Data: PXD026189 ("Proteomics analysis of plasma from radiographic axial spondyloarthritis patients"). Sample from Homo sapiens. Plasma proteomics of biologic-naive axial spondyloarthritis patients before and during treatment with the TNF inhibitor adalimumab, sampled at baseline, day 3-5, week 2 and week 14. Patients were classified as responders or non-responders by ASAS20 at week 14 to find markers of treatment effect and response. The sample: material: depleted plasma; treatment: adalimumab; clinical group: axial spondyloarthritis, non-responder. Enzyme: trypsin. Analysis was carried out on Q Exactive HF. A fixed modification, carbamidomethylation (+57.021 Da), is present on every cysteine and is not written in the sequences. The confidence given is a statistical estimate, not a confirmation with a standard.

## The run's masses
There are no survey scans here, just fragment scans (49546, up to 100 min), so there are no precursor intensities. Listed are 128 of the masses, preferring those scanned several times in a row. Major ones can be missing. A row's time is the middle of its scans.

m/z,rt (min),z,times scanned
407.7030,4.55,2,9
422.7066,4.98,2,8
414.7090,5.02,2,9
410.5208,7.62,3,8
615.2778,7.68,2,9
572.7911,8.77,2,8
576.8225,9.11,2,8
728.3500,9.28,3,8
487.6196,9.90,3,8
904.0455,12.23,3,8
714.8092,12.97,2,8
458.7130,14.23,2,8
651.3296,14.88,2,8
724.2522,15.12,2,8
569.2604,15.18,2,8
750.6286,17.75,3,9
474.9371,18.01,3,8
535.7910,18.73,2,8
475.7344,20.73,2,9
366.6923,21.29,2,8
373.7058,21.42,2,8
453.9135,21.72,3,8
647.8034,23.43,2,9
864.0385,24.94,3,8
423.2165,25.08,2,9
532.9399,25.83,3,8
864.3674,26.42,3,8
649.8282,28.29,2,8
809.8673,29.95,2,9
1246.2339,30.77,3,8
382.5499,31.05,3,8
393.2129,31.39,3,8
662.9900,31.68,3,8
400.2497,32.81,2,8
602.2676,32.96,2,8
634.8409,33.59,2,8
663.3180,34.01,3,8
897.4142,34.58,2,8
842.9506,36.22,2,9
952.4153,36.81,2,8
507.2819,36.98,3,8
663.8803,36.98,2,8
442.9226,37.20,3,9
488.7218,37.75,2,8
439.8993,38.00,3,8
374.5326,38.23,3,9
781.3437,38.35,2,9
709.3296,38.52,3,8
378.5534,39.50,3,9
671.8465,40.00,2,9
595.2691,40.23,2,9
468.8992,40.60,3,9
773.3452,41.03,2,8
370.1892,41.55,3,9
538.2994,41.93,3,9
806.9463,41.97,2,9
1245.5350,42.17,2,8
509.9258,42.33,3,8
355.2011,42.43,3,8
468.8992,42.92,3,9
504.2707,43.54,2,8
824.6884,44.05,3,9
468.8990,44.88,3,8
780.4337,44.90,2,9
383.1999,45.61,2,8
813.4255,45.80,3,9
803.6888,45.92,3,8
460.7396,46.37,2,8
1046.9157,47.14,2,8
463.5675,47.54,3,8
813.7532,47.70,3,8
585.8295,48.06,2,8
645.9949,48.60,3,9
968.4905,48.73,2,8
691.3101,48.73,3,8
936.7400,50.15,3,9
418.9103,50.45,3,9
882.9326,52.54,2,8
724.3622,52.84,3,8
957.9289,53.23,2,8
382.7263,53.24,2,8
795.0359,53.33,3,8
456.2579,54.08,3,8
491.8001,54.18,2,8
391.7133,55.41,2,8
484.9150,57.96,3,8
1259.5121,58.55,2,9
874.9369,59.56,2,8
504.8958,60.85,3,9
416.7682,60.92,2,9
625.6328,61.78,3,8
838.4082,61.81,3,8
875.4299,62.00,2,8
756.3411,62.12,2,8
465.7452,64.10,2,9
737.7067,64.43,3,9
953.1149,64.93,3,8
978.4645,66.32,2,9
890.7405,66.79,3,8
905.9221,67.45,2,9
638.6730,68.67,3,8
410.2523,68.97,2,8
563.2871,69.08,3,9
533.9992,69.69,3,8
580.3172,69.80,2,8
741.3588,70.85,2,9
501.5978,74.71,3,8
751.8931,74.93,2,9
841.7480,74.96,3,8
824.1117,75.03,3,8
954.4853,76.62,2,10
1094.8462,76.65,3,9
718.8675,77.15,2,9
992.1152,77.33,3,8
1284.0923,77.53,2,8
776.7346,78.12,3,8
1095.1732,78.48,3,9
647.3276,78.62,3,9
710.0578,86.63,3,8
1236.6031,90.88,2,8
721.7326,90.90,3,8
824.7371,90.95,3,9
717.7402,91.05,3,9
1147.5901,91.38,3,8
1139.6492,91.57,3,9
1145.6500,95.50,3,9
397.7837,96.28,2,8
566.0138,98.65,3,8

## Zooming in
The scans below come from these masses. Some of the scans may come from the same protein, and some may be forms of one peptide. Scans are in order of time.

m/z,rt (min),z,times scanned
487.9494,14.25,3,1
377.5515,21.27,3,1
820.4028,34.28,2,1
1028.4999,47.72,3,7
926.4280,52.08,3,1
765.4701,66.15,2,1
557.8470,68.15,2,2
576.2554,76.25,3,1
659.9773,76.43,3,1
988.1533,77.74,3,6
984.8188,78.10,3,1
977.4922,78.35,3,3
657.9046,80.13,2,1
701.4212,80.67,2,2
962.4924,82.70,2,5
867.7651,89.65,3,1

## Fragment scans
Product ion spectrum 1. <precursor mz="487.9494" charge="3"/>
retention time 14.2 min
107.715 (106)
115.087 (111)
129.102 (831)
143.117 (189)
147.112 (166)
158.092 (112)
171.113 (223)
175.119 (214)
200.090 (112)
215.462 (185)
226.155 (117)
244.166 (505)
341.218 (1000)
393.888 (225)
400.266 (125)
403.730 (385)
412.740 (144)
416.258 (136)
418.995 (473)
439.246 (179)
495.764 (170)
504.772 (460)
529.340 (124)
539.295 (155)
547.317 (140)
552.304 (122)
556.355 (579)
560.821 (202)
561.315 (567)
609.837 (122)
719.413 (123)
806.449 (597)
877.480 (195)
Peptide call: RRHQQ[+0.9840]TVTIPPK [outside chance, 20%]; alternatively RRHQ[+0.9840]QTVTIPPK [outside chance, 15%]; alternatively anything else [favoured, 65%]
The fragments leave the site open.
Fragment assignments for the leading candidate: y1-18 (129.102), y1 (147.112), y3(2+) (171.113), y2-18 (226.155), y2 (244.166), y3 (341.218), b8-18(2+) (495.764), b8(2+) (504.772), b9-18(2+) (552.304), b9(2+) (561.315), b10(2+) (609.837)

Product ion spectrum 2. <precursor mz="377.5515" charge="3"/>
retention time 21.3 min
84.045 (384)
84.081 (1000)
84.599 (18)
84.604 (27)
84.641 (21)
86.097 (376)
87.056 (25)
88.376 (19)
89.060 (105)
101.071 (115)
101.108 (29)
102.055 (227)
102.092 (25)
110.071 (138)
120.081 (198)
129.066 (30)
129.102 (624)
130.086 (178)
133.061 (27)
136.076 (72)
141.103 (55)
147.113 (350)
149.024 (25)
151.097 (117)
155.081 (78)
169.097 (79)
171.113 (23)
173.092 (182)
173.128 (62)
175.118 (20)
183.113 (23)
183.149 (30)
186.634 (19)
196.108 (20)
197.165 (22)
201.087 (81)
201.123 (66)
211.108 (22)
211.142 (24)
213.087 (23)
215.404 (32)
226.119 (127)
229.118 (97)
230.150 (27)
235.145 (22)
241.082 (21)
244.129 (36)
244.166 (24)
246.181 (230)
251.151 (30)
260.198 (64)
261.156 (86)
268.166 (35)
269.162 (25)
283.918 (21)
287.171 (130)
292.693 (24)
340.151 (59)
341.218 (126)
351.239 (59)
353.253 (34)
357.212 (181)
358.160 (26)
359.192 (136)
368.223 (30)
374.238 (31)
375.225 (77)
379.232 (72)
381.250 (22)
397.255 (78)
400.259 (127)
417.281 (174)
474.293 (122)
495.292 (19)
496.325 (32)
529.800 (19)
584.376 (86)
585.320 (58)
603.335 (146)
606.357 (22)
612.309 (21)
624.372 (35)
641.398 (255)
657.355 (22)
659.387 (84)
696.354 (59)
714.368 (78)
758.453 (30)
Peptide call: KTGLQEVEVK [secure, 99%]
Fragment assignments: imm. E-18 (84.045), imm. K-17 (84.081), imm. L/I (86.097), imm. Q (101.071), a1 (101.108), imm. E (102.055), y1-18 (129.102), y1-17 (130.086), y1 (147.113), b2 (230.150), y2 (246.181), b3-18 (269.162), b3 (287.171), int. EVE-18 (340.151), y3-18 (357.212), int. EVE (358.160), y3 (375.225), b4 (400.259), y4 (474.293), y5-18 (585.320), y5 (603.335), b6 (657.355), y6-17 (714.368)

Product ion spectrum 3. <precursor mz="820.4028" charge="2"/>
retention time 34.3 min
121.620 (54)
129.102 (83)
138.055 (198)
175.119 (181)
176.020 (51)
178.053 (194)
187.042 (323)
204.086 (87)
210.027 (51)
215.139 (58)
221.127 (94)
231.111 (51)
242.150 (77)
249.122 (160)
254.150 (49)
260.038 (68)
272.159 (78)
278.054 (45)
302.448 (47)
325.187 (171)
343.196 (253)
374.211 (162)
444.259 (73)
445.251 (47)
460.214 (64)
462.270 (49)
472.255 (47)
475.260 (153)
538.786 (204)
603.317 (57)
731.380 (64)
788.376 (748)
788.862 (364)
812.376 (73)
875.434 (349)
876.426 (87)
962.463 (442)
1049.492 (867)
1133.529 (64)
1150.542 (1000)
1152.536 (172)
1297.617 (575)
Peptide call: AGLTFTSSSGQQTAQR [secure, 99%]
Fragment assignments: y1 (175.119), int. LT (215.139), int. TF-28 (221.127), int. TF-18 (231.111), b3 (242.150), int. TF (249.122), int. GLT-18 (254.150), int. GLT (272.159), b4-18 (325.187), b4 (343.196), y3 (374.211), b5-18 (472.255), y4 (475.260), y5 (603.317), y6 (731.380), y8 (875.434), y9 (962.463), y10 (1049.492), y11-17 (1133.529), y11 (1150.542), y12 (1297.617)

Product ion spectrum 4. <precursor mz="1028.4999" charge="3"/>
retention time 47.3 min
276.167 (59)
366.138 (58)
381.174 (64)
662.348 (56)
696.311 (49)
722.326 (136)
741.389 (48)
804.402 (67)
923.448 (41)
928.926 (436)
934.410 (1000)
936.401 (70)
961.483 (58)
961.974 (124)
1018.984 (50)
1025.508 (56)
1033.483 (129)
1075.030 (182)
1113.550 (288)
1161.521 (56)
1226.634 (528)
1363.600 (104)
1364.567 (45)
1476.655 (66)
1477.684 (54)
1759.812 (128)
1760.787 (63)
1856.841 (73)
Peptide call: LGREGVQ[+0.9840]KEDIPPADLSDQVPDTESETR via the M+1 peak [probable, 90%]
Fragment assignments: y2 (276.167), int. PPAD (381.174), b12(2+) (662.348), y6 (722.326), b7 (741.389), y17(2+) (928.926), y8 (934.410), b18(2+) (961.483), b19(2+) (1025.508), y9 (1033.483), b20(2+) (1075.030), b10 (1113.550), y10 (1161.521), b11 (1226.634), y12 (1363.600), y13 (1476.655), y16 (1759.812), y17 (1856.841)

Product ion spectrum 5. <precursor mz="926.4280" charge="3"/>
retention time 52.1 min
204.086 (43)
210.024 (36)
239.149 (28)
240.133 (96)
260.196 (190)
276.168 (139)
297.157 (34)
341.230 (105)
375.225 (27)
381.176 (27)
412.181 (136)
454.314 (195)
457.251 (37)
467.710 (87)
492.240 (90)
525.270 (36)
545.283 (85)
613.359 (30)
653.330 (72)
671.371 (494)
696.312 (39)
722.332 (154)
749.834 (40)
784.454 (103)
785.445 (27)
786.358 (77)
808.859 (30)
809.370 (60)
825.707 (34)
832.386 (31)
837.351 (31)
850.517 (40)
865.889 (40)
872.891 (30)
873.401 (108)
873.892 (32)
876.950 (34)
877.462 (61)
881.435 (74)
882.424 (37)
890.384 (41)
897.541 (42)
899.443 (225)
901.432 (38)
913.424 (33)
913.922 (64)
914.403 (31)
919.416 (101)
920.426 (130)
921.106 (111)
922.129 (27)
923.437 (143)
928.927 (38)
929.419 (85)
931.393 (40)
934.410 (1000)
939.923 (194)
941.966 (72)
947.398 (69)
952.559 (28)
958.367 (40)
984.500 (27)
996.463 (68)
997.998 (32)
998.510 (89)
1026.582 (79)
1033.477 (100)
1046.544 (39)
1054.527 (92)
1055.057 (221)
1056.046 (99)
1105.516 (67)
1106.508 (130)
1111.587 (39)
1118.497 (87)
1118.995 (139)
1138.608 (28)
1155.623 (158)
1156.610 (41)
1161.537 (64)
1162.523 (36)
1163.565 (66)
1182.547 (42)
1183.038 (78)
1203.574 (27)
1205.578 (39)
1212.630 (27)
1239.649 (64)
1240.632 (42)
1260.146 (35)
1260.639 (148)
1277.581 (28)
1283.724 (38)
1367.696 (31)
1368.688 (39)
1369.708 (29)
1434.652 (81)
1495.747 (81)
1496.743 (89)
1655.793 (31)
Peptide call: EGVQKEDIPPADLSDQVPDTESETR plus a sodium ion in place of a proton (+21.982 Da), site not determined [probable, 90%]
Fragment assignments: y2 (276.168), int. PPAD (381.176), y8(2+) (467.710), y4 (492.240), b5-17 (525.270), b6-18 (653.330), y6 (722.332), y13(2+) (749.834), b7 (786.358), b15(2+) (808.859), y7 (837.351), b16(2+) (872.891), b8-18 (881.435), b8-17 (882.424), b8 (899.443), b17-18(2+) (913.424), b17-17(2+) (913.922), parent-18(3+) (920.426), y17-17(2+) (931.393), y8 (934.410), y17(2+) (939.923), y18(2+) (996.463), y9 (1033.477), y20(2+) (1118.497), y20(2+) iso1 (1118.995), y10 (1161.537), y21(2+) (1182.547)

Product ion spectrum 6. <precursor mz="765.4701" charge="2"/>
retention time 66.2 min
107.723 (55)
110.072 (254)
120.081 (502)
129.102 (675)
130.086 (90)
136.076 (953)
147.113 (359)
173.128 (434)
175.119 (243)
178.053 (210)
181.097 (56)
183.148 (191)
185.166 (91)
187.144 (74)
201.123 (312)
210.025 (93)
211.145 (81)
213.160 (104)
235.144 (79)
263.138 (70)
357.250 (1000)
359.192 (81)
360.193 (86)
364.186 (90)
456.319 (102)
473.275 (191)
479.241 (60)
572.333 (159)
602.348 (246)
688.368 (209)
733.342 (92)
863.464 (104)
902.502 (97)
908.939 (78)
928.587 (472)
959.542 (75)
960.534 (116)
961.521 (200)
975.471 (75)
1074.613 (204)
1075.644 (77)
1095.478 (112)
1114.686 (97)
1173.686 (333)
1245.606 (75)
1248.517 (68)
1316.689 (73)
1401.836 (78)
Peptide call: KSSLSVPYVIVPLK [secure, 99%]
Fragment assignments: y1-18 (129.102), y1-17 (130.086), imm. Y (136.076), y1 (147.113), int. SL-28 (173.128), int. PL-28 (183.148), int. VI-28 (185.166), int. SL (201.123), int. PL (211.145), int. VI (213.160), int. YV-28 (235.144), int. YV (263.138), y3 (357.250), int. VPY (360.193), y4 (456.319), int. PYVI (473.275), b6 (602.348), y8 (928.587), b10 (1074.613), y10 (1114.686), b11 (1173.686), y13 (1401.836)

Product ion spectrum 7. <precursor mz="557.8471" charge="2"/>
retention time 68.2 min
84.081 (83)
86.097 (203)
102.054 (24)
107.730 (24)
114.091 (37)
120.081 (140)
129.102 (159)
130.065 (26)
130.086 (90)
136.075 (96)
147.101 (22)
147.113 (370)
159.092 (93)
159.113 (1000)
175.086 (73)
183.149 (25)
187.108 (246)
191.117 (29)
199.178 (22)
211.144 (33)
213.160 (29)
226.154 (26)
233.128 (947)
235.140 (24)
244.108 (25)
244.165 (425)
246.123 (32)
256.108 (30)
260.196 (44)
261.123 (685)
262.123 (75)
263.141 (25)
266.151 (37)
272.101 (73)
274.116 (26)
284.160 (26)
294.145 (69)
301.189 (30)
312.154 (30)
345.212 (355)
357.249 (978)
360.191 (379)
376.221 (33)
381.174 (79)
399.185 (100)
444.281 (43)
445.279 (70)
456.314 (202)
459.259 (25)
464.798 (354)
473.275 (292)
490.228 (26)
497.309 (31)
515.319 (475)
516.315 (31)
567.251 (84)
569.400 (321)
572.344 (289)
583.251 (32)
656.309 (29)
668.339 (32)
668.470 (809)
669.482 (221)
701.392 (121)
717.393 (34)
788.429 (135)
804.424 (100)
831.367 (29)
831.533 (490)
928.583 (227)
Relative to scan 6, the neutral mass is about 415.25 Da lighter. Recurring here: that scan's y1, y3, y4 and y8. Moved by the same mass: scan 6's b6 to 187.108 (b2 here).
Peptide call: SVPYVIVPLK [secure, 99%]
Fragment assignments: imm. K-17 (84.081), imm. L/I (86.097), y1-18 (129.102), y1-17 (130.086), imm. Y (136.075), y1 (147.113), a2 (159.113), int. PL-28 (183.149), b2 (187.108), int. PL (211.144), int. VI (213.160), int. PY-28 (233.128), y2 (260.196), int. PY (261.123), int. YV (263.141), b3-18 (266.151), b3 (284.160), y3 (357.249), int. VPY (360.191), int. YVI (376.221), y4 (456.314), int. VPYV (459.259), y8(2+) (464.798), int. PYVI (473.275), y5 (569.400), int. PYVIV (572.344), y6 (668.470), y7 (831.533), y8 (928.583)

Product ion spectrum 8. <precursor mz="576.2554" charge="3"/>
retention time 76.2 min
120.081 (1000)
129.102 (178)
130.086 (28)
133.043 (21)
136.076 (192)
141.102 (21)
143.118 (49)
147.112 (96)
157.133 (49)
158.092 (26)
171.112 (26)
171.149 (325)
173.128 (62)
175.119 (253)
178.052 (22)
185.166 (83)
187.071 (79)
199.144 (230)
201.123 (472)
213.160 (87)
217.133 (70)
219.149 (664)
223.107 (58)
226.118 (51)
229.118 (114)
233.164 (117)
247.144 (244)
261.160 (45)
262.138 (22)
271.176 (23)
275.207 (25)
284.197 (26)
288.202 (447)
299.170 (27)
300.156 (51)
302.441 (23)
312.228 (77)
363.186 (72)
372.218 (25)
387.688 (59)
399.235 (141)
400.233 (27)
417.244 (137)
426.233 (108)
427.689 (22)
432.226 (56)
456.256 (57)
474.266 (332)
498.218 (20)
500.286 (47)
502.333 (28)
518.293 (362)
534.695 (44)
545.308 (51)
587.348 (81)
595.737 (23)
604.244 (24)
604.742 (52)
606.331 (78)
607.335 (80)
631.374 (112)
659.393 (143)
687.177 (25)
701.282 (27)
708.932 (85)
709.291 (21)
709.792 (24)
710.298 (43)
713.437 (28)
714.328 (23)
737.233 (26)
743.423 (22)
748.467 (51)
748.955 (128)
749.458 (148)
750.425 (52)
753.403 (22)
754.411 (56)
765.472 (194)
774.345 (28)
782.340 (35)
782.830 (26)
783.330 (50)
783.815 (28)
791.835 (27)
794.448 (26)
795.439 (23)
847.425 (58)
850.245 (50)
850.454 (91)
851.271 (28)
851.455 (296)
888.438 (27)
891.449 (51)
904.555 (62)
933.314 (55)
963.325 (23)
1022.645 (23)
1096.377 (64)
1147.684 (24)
Peptide call: VFLDCCNYITELR and an aluminium ion in place of three protons (+23.958 Da), position not fixed by the fragments [probable, 90%]
Fragment assignments: imm. F (120.081), imm. C(cam) (133.043), imm. Y (136.076), y1-17 (158.092), y1 (175.119), a2 (219.149), b2 (247.144), y2-17 (271.176), y2 (288.202), y3-18 (399.235), y3 (417.244), y4-18 (500.286), y4 (518.293), y5 (631.374), y7-17 (891.449), b7 (933.314), b8 (1096.377)

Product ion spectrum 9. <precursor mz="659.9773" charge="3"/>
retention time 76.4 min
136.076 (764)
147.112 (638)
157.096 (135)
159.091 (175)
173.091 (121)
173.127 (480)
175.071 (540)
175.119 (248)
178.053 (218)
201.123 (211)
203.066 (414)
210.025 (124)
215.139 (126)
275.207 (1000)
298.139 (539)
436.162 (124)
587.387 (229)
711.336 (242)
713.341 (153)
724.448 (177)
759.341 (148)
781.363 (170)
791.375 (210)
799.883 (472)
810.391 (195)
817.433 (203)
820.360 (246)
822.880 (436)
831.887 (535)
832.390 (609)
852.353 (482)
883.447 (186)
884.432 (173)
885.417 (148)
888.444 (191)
Peptide call: DSITTWEILAVSM[+15.9949]SDKK, carrying a calcium ion in place of two protons (+37.947 Da) at an undetermined site [uncertain, 40%]; alternatively anything else [uncertain, 60%]
Fragment assignments: y1 (147.112), imm. W (159.091), int. SI-28 (173.127), a2 (175.071), int. SI (201.123), b2 (203.066), int. IT (215.139), y2 (275.207), b3-18 (298.139), y6 (711.336), y13(2+) (781.363), y14-64(2+) (799.883), y14-18(2+) (822.880), y14(2+) (831.887), y14(2+) iso1 (832.390)

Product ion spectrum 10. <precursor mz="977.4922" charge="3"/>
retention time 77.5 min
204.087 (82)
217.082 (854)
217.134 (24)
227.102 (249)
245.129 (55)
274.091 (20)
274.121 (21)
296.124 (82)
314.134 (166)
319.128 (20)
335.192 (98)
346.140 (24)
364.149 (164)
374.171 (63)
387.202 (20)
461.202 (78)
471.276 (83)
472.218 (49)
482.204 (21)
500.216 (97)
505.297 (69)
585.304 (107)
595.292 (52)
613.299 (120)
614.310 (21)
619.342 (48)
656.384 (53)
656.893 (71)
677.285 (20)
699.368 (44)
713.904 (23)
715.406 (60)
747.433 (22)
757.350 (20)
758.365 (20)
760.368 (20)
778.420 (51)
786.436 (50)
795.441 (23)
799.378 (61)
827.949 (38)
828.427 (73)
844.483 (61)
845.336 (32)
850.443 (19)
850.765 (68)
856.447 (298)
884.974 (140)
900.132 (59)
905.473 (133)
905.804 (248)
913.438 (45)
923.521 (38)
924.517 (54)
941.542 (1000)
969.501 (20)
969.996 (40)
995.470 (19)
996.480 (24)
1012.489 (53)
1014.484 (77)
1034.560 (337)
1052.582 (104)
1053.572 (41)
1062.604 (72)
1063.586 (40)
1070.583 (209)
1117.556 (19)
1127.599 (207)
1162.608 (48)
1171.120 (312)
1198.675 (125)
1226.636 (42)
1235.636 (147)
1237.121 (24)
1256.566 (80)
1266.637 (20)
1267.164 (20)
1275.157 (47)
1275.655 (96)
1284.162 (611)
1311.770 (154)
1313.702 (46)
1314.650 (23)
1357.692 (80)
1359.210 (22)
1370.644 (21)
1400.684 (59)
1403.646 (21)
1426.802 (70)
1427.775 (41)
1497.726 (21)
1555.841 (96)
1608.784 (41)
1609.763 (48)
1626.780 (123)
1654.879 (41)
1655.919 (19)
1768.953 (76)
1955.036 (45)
Peptide call: SEFPESWLWNVEDLKEPPKNGISTK [secure, 99%]
Fragment assignments: b2 (217.082), int. FP-28 (217.134), int. PE (227.102), int. FP (245.129), int. SW (274.121), int. PES-18 (296.124), int. PES (314.134), y3 (335.192), b3-18 (346.140), b3 (364.149), int. EFP (374.171), int. SWL (387.202), b4 (461.202), y9(2+) (471.276), int. PESW (500.216), y5 (505.297), int. PESWL (613.299), y6 (619.342), y12(2+) (656.384), b6 (677.285), y13(2+) (713.904), y7 (747.433), y14(2+) (778.420), int. PESWLW (799.378), y15(2+) (827.949), y8 (844.483), b7-18 (845.336), y22(3+) (856.447), y16(2+) (884.974), y9-18 (923.521), y9-17 (924.517), y9 (941.542), y17-17(2+) (969.501), y17-17(2+) iso1 (969.996), b16(2+) (995.470), y18(2+) (1034.560), y10-18 (1052.582), y10-17 (1053.572), y10 (1070.583), y19(2+) (1127.599), y20-17(2+) (1162.608), y20(2+) (1171.120), y11 (1198.675), y21-18(2+) (1226.636), y21(2+) (1235.636), y22-18(2+) (1275.157), y22-17(2+) (1275.655), y22(2+) (1284.162), y12 (1311.770), y23(2+) (1357.692), y13 (1426.802), y14 (1555.841), y15 (1654.879), y16 (1768.953), y17 (1955.036)

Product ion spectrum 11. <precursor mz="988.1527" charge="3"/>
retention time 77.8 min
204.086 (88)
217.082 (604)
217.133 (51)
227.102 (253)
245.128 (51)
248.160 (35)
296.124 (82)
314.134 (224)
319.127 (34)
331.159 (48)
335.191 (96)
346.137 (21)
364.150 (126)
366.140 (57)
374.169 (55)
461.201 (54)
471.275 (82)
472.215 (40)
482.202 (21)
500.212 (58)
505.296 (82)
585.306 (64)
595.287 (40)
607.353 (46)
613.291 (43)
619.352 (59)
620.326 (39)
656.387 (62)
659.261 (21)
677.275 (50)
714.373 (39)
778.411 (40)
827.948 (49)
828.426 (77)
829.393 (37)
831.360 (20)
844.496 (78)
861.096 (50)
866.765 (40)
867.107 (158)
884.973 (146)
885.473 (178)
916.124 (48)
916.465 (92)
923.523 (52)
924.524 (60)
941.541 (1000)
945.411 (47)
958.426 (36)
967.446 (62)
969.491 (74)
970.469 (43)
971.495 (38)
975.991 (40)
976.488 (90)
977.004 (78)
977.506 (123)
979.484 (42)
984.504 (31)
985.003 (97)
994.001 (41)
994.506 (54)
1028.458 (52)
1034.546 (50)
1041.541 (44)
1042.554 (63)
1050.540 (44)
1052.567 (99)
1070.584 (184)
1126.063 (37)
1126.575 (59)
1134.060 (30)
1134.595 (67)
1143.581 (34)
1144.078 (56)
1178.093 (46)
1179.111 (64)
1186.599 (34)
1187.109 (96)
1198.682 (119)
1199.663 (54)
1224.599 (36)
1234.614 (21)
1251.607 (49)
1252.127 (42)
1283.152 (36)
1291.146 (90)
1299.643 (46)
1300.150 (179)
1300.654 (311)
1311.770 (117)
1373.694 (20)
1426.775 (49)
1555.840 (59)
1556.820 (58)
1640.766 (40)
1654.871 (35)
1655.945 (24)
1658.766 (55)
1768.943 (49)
Relative to scan 10, this peptide measures about 31.98 Da heavier. Shared peaks include that scan's y12(2+), y13, y14, y14(2+), y15, y15(2+), y16 and y16(2+). Shifted by that mass, divided by the ion's charge: that scan's y18(2+) to 1050.540, y19(2+) to 1143.581, y20(2+) to 1187.109, y21(2+) to 1251.607, y22(2+) to 1300.150.
Peptide call: SEFPESWLW[+31.9898]NVEDLKEPPKNGISTK [probable, 90%]
Fragment assignments: b2 (217.082), int. FP-28 (217.133), int. PE (227.102), int. FP (245.128), y2 (248.160), int. PES-18 (296.124), int. PES (314.134), y3 (335.191), b3-18 (346.137), b3 (364.150), int. EFP (374.169), b4 (461.201), y9(2+) (471.275), int. PESW (500.212), y5 (505.296), int. PPKNGI (607.353), y6 (619.352), y12(2+) (656.387), b6-18 (659.261), b6 (677.275), y14(2+) (778.411), y15(2+) (827.948), y8 (844.496), y22(3+) (867.107), y16(2+) (884.973), y16(2+) iso1 (885.473), y23(3+) (916.124), y23(3+) iso1 (916.465), y9-18 (923.523), y9-17 (924.524), y9 (941.541), b8-18 (958.426), y17-18(2+) (985.003), y17(2+) (994.001), y17(2+) iso1 (994.506), y18-18(2+) (1041.541), y18(2+) (1050.540), y10-18 (1052.567), y10 (1070.584), y19-18(2+) (1134.595), y19(2+) (1143.581), y19(2+) iso1 (1144.078), y20-18(2+) (1178.093), y20(2+) (1187.109), y11 (1198.682), y21(2+) (1251.607), y22-18(2+) (1291.146), y22(2+) (1300.150), y22(2+) iso1 (1300.654), y12 (1311.770), y23(2+) (1373.694), y13 (1426.775), y14 (1555.840), y15 (1654.871), y16 (1768.943)

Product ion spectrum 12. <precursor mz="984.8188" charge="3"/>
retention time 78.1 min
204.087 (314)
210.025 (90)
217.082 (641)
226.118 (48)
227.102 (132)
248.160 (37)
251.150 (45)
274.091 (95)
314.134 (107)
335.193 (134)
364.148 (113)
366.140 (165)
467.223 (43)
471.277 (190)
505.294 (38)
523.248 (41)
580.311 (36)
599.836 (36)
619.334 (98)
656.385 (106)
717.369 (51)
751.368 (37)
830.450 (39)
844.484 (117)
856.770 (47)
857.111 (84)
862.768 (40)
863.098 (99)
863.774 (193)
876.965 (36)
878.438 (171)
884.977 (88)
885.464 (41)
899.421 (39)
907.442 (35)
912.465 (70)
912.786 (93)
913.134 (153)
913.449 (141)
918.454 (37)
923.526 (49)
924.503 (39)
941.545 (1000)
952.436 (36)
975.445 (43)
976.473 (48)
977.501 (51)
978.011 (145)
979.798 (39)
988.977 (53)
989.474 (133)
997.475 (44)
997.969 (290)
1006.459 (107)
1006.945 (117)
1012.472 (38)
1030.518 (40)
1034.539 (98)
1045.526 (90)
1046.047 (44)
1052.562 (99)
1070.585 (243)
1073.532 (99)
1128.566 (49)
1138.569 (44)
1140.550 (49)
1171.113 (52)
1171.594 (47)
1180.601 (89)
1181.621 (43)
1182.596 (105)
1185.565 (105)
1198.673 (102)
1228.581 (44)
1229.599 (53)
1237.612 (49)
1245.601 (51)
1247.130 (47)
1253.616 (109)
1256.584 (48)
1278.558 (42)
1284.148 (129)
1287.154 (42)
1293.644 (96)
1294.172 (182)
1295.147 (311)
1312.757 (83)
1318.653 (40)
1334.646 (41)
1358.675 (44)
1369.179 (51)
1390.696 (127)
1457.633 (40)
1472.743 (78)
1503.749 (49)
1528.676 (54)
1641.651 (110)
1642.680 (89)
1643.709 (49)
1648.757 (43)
Relative to scan 10, this peptide measures about 21.98 Da heavier. The peaks in common include that scan's y9, y9(2+), y10, y11, y12(2+), y16(2+), y18(2+) and y20(2+). Moved by the same mass, divided by the ion's charge: that scan's b16(2+) to 1006.459, y22(2+) to 1295.147.
Peptide call: SEFPESWLWNVEDLKEPPKNGISTK and a sodium ion in place of a proton (+21.982 Da), position not fixed by the fragments [probable, 90%]
Fragment assignments: b2 (217.082), int. EP (227.102), y2 (248.160), y3 (335.193), b3 (364.148), y9(2+) (471.277), y5 (505.294), y11(2+) (599.836), y6 (619.334), y12(2+) (656.385), y8 (844.484), y16(2+) (884.977), y23(3+) (912.786), y9-18 (923.526), y9-17 (924.503), y9 (941.545), y17(2+) (978.011), b16(2+) (1006.459), y18(2+) (1034.539), y10-18 (1052.562), y10 (1070.585), y20(2+) (1171.113), y11 (1198.673), y21-18(2+) (1237.612), y22(2+) (1295.147), b13 (1641.651)

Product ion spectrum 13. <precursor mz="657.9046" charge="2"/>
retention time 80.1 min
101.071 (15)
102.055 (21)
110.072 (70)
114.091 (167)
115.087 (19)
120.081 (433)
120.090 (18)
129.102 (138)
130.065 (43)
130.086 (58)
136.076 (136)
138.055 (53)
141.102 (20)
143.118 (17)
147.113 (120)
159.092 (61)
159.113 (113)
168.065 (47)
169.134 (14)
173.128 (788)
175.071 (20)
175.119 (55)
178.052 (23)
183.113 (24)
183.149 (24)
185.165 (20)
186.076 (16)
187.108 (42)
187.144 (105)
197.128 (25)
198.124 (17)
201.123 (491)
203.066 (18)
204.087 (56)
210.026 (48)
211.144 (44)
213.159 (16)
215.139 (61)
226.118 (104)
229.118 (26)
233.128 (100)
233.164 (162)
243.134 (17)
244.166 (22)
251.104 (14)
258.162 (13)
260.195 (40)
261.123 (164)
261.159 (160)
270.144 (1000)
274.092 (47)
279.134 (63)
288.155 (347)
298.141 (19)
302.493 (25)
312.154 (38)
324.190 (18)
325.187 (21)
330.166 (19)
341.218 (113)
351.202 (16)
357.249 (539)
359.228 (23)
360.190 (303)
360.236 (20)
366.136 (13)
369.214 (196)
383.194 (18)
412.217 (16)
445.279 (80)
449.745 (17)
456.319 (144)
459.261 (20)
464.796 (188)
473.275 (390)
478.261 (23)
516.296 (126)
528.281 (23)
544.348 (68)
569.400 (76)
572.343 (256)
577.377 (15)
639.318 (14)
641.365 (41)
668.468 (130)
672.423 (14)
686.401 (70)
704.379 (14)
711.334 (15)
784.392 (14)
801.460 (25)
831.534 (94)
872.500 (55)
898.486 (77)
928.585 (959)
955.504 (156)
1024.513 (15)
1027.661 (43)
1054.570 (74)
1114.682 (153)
Compared with scan 7, this peptide measures about 200.12 Da heavier. The peaks in common include that scan's y2, y3, y4, y5, y6, y7, y8 and y8(2+).
Peptide call: SLSVPYVIVPLK [secure, 99%]
Fragment assignments: y1-18 (129.102), y1-17 (130.086), imm. Y (136.076), y1 (147.113), int. SV-28 (159.113), int. VP-28 (169.134), a2 (173.128), b2-18 (183.113), int. PL-28 (183.149), int. VI-28 (185.165), int. SV (187.108), int. VP (197.128), b2 (201.123), int. PL (211.144), int. VI (213.159), int. PY-28 (233.128), y2 (260.195), int. PY (261.123), b3-18 (270.144), b3 (288.155), y3 (357.249), int. VPY (360.190), b4-18 (369.214), y4 (456.319), int. VPYV (459.261), y8(2+) (464.796), int. PYVI (473.275), y5 (569.400), int. PYVIV (572.343), y6 (668.468), y7 (831.534), y8 (928.585), y9 (1027.661), y10 (1114.682)

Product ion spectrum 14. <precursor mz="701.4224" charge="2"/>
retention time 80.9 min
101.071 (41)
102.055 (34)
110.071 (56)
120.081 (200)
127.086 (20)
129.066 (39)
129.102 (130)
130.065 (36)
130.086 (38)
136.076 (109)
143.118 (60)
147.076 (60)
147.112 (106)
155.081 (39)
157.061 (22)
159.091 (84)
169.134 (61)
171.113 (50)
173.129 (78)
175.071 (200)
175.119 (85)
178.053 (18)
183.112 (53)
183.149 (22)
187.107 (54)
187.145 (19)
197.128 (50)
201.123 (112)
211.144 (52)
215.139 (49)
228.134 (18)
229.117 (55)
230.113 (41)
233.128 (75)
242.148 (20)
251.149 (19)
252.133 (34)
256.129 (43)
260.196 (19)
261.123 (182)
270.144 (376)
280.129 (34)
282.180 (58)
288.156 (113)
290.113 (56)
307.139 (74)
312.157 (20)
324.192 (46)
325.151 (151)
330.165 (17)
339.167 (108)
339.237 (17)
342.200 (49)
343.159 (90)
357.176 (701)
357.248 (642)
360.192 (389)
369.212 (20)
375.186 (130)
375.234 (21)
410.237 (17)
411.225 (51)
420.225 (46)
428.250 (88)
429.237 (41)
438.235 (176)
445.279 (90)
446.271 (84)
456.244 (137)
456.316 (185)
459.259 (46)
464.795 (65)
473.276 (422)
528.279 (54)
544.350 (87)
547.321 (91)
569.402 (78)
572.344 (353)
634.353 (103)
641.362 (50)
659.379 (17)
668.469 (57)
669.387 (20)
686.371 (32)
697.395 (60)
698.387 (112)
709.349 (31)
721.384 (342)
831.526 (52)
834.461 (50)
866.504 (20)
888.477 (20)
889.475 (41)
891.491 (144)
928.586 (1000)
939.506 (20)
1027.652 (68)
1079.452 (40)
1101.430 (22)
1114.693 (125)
Against scan 13, this peptide measures about 87.04 Da heavier. The peaks in common include that scan's y4, y5, y6, y7, y8, y8(2+), y9 and y10. Shifted by that mass: that scan's b2 to 288.156 (b3 here), b3 to 375.186 (b4 here).
Peptide call: SSLSVPYVIVPLK [secure, 99%]
Fragment assignments: y1-18 (129.102), y1-17 (130.086), imm. Y (136.076), a2 (147.076), y1 (147.112), b2-18 (157.061), int. VP-28 (169.134), int. SL-28 (173.129), b2 (175.071), int. SL-18 (183.112), int. PL-28 (183.149), int. SV (187.107), int. VP (197.128), int. SL (201.123), int. PL (211.144), int. PY-28 (233.128), y2 (260.196), int. PY (261.123), b3-18 (270.144), b3 (288.156), y3-18 (339.237), b4-18 (357.176), y3 (357.248), int. VPY (360.192), b4 (375.186), b5-18 (456.244), y4 (456.316), int. VPYV (459.259), y8(2+) (464.795), int. PYVI (473.276), y5 (569.402), int. PYVIV (572.344), y6 (668.469), y7 (831.526), y8 (928.586), y9 (1027.652), y10 (1114.693)

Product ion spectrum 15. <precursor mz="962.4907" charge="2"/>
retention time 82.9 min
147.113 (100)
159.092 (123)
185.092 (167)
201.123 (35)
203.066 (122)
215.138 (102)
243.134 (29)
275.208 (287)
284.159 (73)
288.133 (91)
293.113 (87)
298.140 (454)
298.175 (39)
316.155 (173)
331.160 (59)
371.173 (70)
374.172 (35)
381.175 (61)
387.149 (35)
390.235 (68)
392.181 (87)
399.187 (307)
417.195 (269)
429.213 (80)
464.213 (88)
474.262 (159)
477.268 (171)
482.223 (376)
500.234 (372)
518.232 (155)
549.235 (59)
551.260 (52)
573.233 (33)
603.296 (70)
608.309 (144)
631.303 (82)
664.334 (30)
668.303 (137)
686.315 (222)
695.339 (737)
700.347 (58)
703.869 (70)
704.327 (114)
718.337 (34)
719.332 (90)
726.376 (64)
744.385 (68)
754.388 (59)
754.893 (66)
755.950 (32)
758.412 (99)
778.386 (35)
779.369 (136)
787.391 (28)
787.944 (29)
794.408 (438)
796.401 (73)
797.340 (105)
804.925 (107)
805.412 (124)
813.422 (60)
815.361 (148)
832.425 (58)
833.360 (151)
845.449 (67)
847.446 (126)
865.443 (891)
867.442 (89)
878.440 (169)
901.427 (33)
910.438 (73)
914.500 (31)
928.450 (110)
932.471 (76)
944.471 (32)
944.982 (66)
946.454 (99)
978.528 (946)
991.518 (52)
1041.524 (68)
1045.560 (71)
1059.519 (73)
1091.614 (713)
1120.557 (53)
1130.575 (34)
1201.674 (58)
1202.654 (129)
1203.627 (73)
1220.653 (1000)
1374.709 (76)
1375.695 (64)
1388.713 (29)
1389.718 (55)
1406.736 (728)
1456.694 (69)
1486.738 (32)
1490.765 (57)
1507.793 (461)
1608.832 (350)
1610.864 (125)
Peptide call: DSITTWEILAVSMSDKK [secure, 99%]
Fragment assignments: y1 (147.113), imm. W (159.092), int. SI (201.123), b2 (203.066), int. IT (215.138), int. EI (243.134), y2 (275.208), int. TW (288.133), b3-18 (298.140), b3 (316.155), int. SDK (331.160), y3 (390.235), b4-18 (399.187), b4 (417.195), int. WEI (429.213), y4 (477.268), b5-18 (500.234), y5 (608.309), b6-18 (686.315), y6 (695.339), y12(2+) (703.869), b6 (704.327), y13(2+) (754.388), y13(2+) iso1 (754.893), y7 (794.408), y14-17(2+) (796.401), y14(2+) (804.925), b7-18 (815.361), b7 (833.360), y8-18 (847.446), y8 (865.443), b8-18 (928.450), b8 (946.454), y9 (978.528), b9-18 (1041.524), y10 (1091.614), b10 (1130.575), y11-18 (1202.654), y11-17 (1203.627), y11 (1220.653), y12-18 (1388.713), y12-17 (1389.718), y12 (1406.736), y13-17 (1490.765), y13 (1507.793), y14 (1608.832)

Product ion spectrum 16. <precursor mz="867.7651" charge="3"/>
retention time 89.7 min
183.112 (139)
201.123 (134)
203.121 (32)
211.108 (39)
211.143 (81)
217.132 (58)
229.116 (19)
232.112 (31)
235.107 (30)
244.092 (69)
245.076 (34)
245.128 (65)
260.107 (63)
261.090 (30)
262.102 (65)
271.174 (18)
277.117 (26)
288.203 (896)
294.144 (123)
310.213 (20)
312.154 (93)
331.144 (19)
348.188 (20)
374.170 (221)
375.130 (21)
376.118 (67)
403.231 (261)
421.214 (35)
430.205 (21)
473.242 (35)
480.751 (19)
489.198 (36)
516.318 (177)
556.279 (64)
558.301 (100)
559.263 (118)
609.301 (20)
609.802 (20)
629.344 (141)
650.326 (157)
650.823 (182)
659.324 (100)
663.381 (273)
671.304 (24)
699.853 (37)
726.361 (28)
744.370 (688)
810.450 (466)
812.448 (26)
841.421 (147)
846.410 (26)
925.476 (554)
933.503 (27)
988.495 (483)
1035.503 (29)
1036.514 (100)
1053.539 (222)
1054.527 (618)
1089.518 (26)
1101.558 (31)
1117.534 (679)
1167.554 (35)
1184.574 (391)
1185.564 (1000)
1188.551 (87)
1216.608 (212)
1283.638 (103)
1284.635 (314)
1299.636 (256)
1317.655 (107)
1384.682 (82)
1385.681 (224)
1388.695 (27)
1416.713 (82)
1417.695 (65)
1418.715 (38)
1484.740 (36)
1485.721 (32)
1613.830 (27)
Peptide call: KGICVADPFEVTVMQ[+0.9840]DFFIDLR [favoured, 80%]; alternatively KGICVADPFEVTVMQDFFIDLR via the M+1 peak [outside chance, 20%]
The extra dalton could be deamidation or an isotope peak.
Fragment assignments for the leading candidate: int. VT-18 (183.112), int. VT (201.123), int. EV-18 (211.108), int. PF-28 (217.132), int. EV (229.116), int. CV-28 (232.112), int. Q[+0.9840]D (245.076), int. PF (245.128), int. CV (260.107), int. MQ[+0.9840] (261.090), y2-17 (271.174), int. FE (277.117), y2 (288.203), int. GIC (331.144), int. PFE (374.170), int. MQ[+0.9840]D (376.118), y3 (403.231), b8(2+) (421.214), int. PFEV (473.242), int. DPFE (489.198), y4 (516.318), b5 (558.301), b10(2+) (559.263), b6 (629.344), b12-18(2+) (650.326), b12-17(2+) (650.823), b12(2+) (659.324), y5 (663.381), b13-18(2+) (699.853), b7-18 (726.361), b7 (744.370), y6 (810.450), b8 (841.421), y7 (925.476), b9 (988.495), y8-18 (1036.514), y8 (1054.527), b10 (1117.534), y9-18 (1167.554), y9 (1185.564), b11 (1216.608), y10 (1284.635), b12-18 (1299.636), b12 (1317.655), y11 (1385.681), b13 (1416.713), y12 (1484.740)

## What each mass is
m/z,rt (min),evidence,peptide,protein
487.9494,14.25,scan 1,RRHQQ[+0.9840]TVTIPPK (only a guess),"C3, if the peptide is right"
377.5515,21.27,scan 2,KTGLQEVEVK,C3
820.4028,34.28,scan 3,AGLTFTSSSGQQTAQR,C3
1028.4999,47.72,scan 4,LGREGVQ[+0.9840]KEDIPPADLSDQVPDTESETR via the M+1 peak,C3
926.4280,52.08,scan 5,"EGVQKEDIPPADLSDQVPDTESETR and a sodium ion in place of a proton (+21.982 Da), position not fixed by the fragments",C3
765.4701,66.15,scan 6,KSSLSVPYVIVPLK,C3
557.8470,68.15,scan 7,SVPYVIVPLK,C3
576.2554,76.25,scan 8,VFLDCCNYITELR + an aluminium ion in place of three protons (+23.958 Da) (site open),C3
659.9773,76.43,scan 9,DSITTWEILAVSM[+15.9949]SDKK with a calcium ion in place of two protons (+37.947 Da) (unlocalised) (only a guess),"C3, if the peptide is right"
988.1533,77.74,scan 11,SEFPESWLW[+31.9898]NVEDLKEPPKNGISTK,C3
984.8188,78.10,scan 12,"SEFPESWLWNVEDLKEPPKNGISTK, carrying a sodium ion in place of a proton (+21.982 Da) at an undetermined site",C3
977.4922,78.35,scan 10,SEFPESWLWNVEDLKEPPKNGISTK,C3
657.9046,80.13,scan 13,SLSVPYVIVPLK,C3
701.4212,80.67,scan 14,SSLSVPYVIVPLK,C3
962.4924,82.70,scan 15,DSITTWEILAVSMSDKK,C3
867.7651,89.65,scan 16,KGICVADPFEVTVMQ[+0.9840]DFFIDLR (uncertain),C3

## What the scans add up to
- Scans 2, 3, 4, 5, 6, 7, 8, 10, 11, 12, 13, 14, 15 and 16: 12 peptides of Complement C3 (C3, P01024). These scans cover residues 642-657, 723-735, 765-789, 797-834, 891-913 and 952-979 of its 1663 residues. Scans 1 and 9 may belong here too.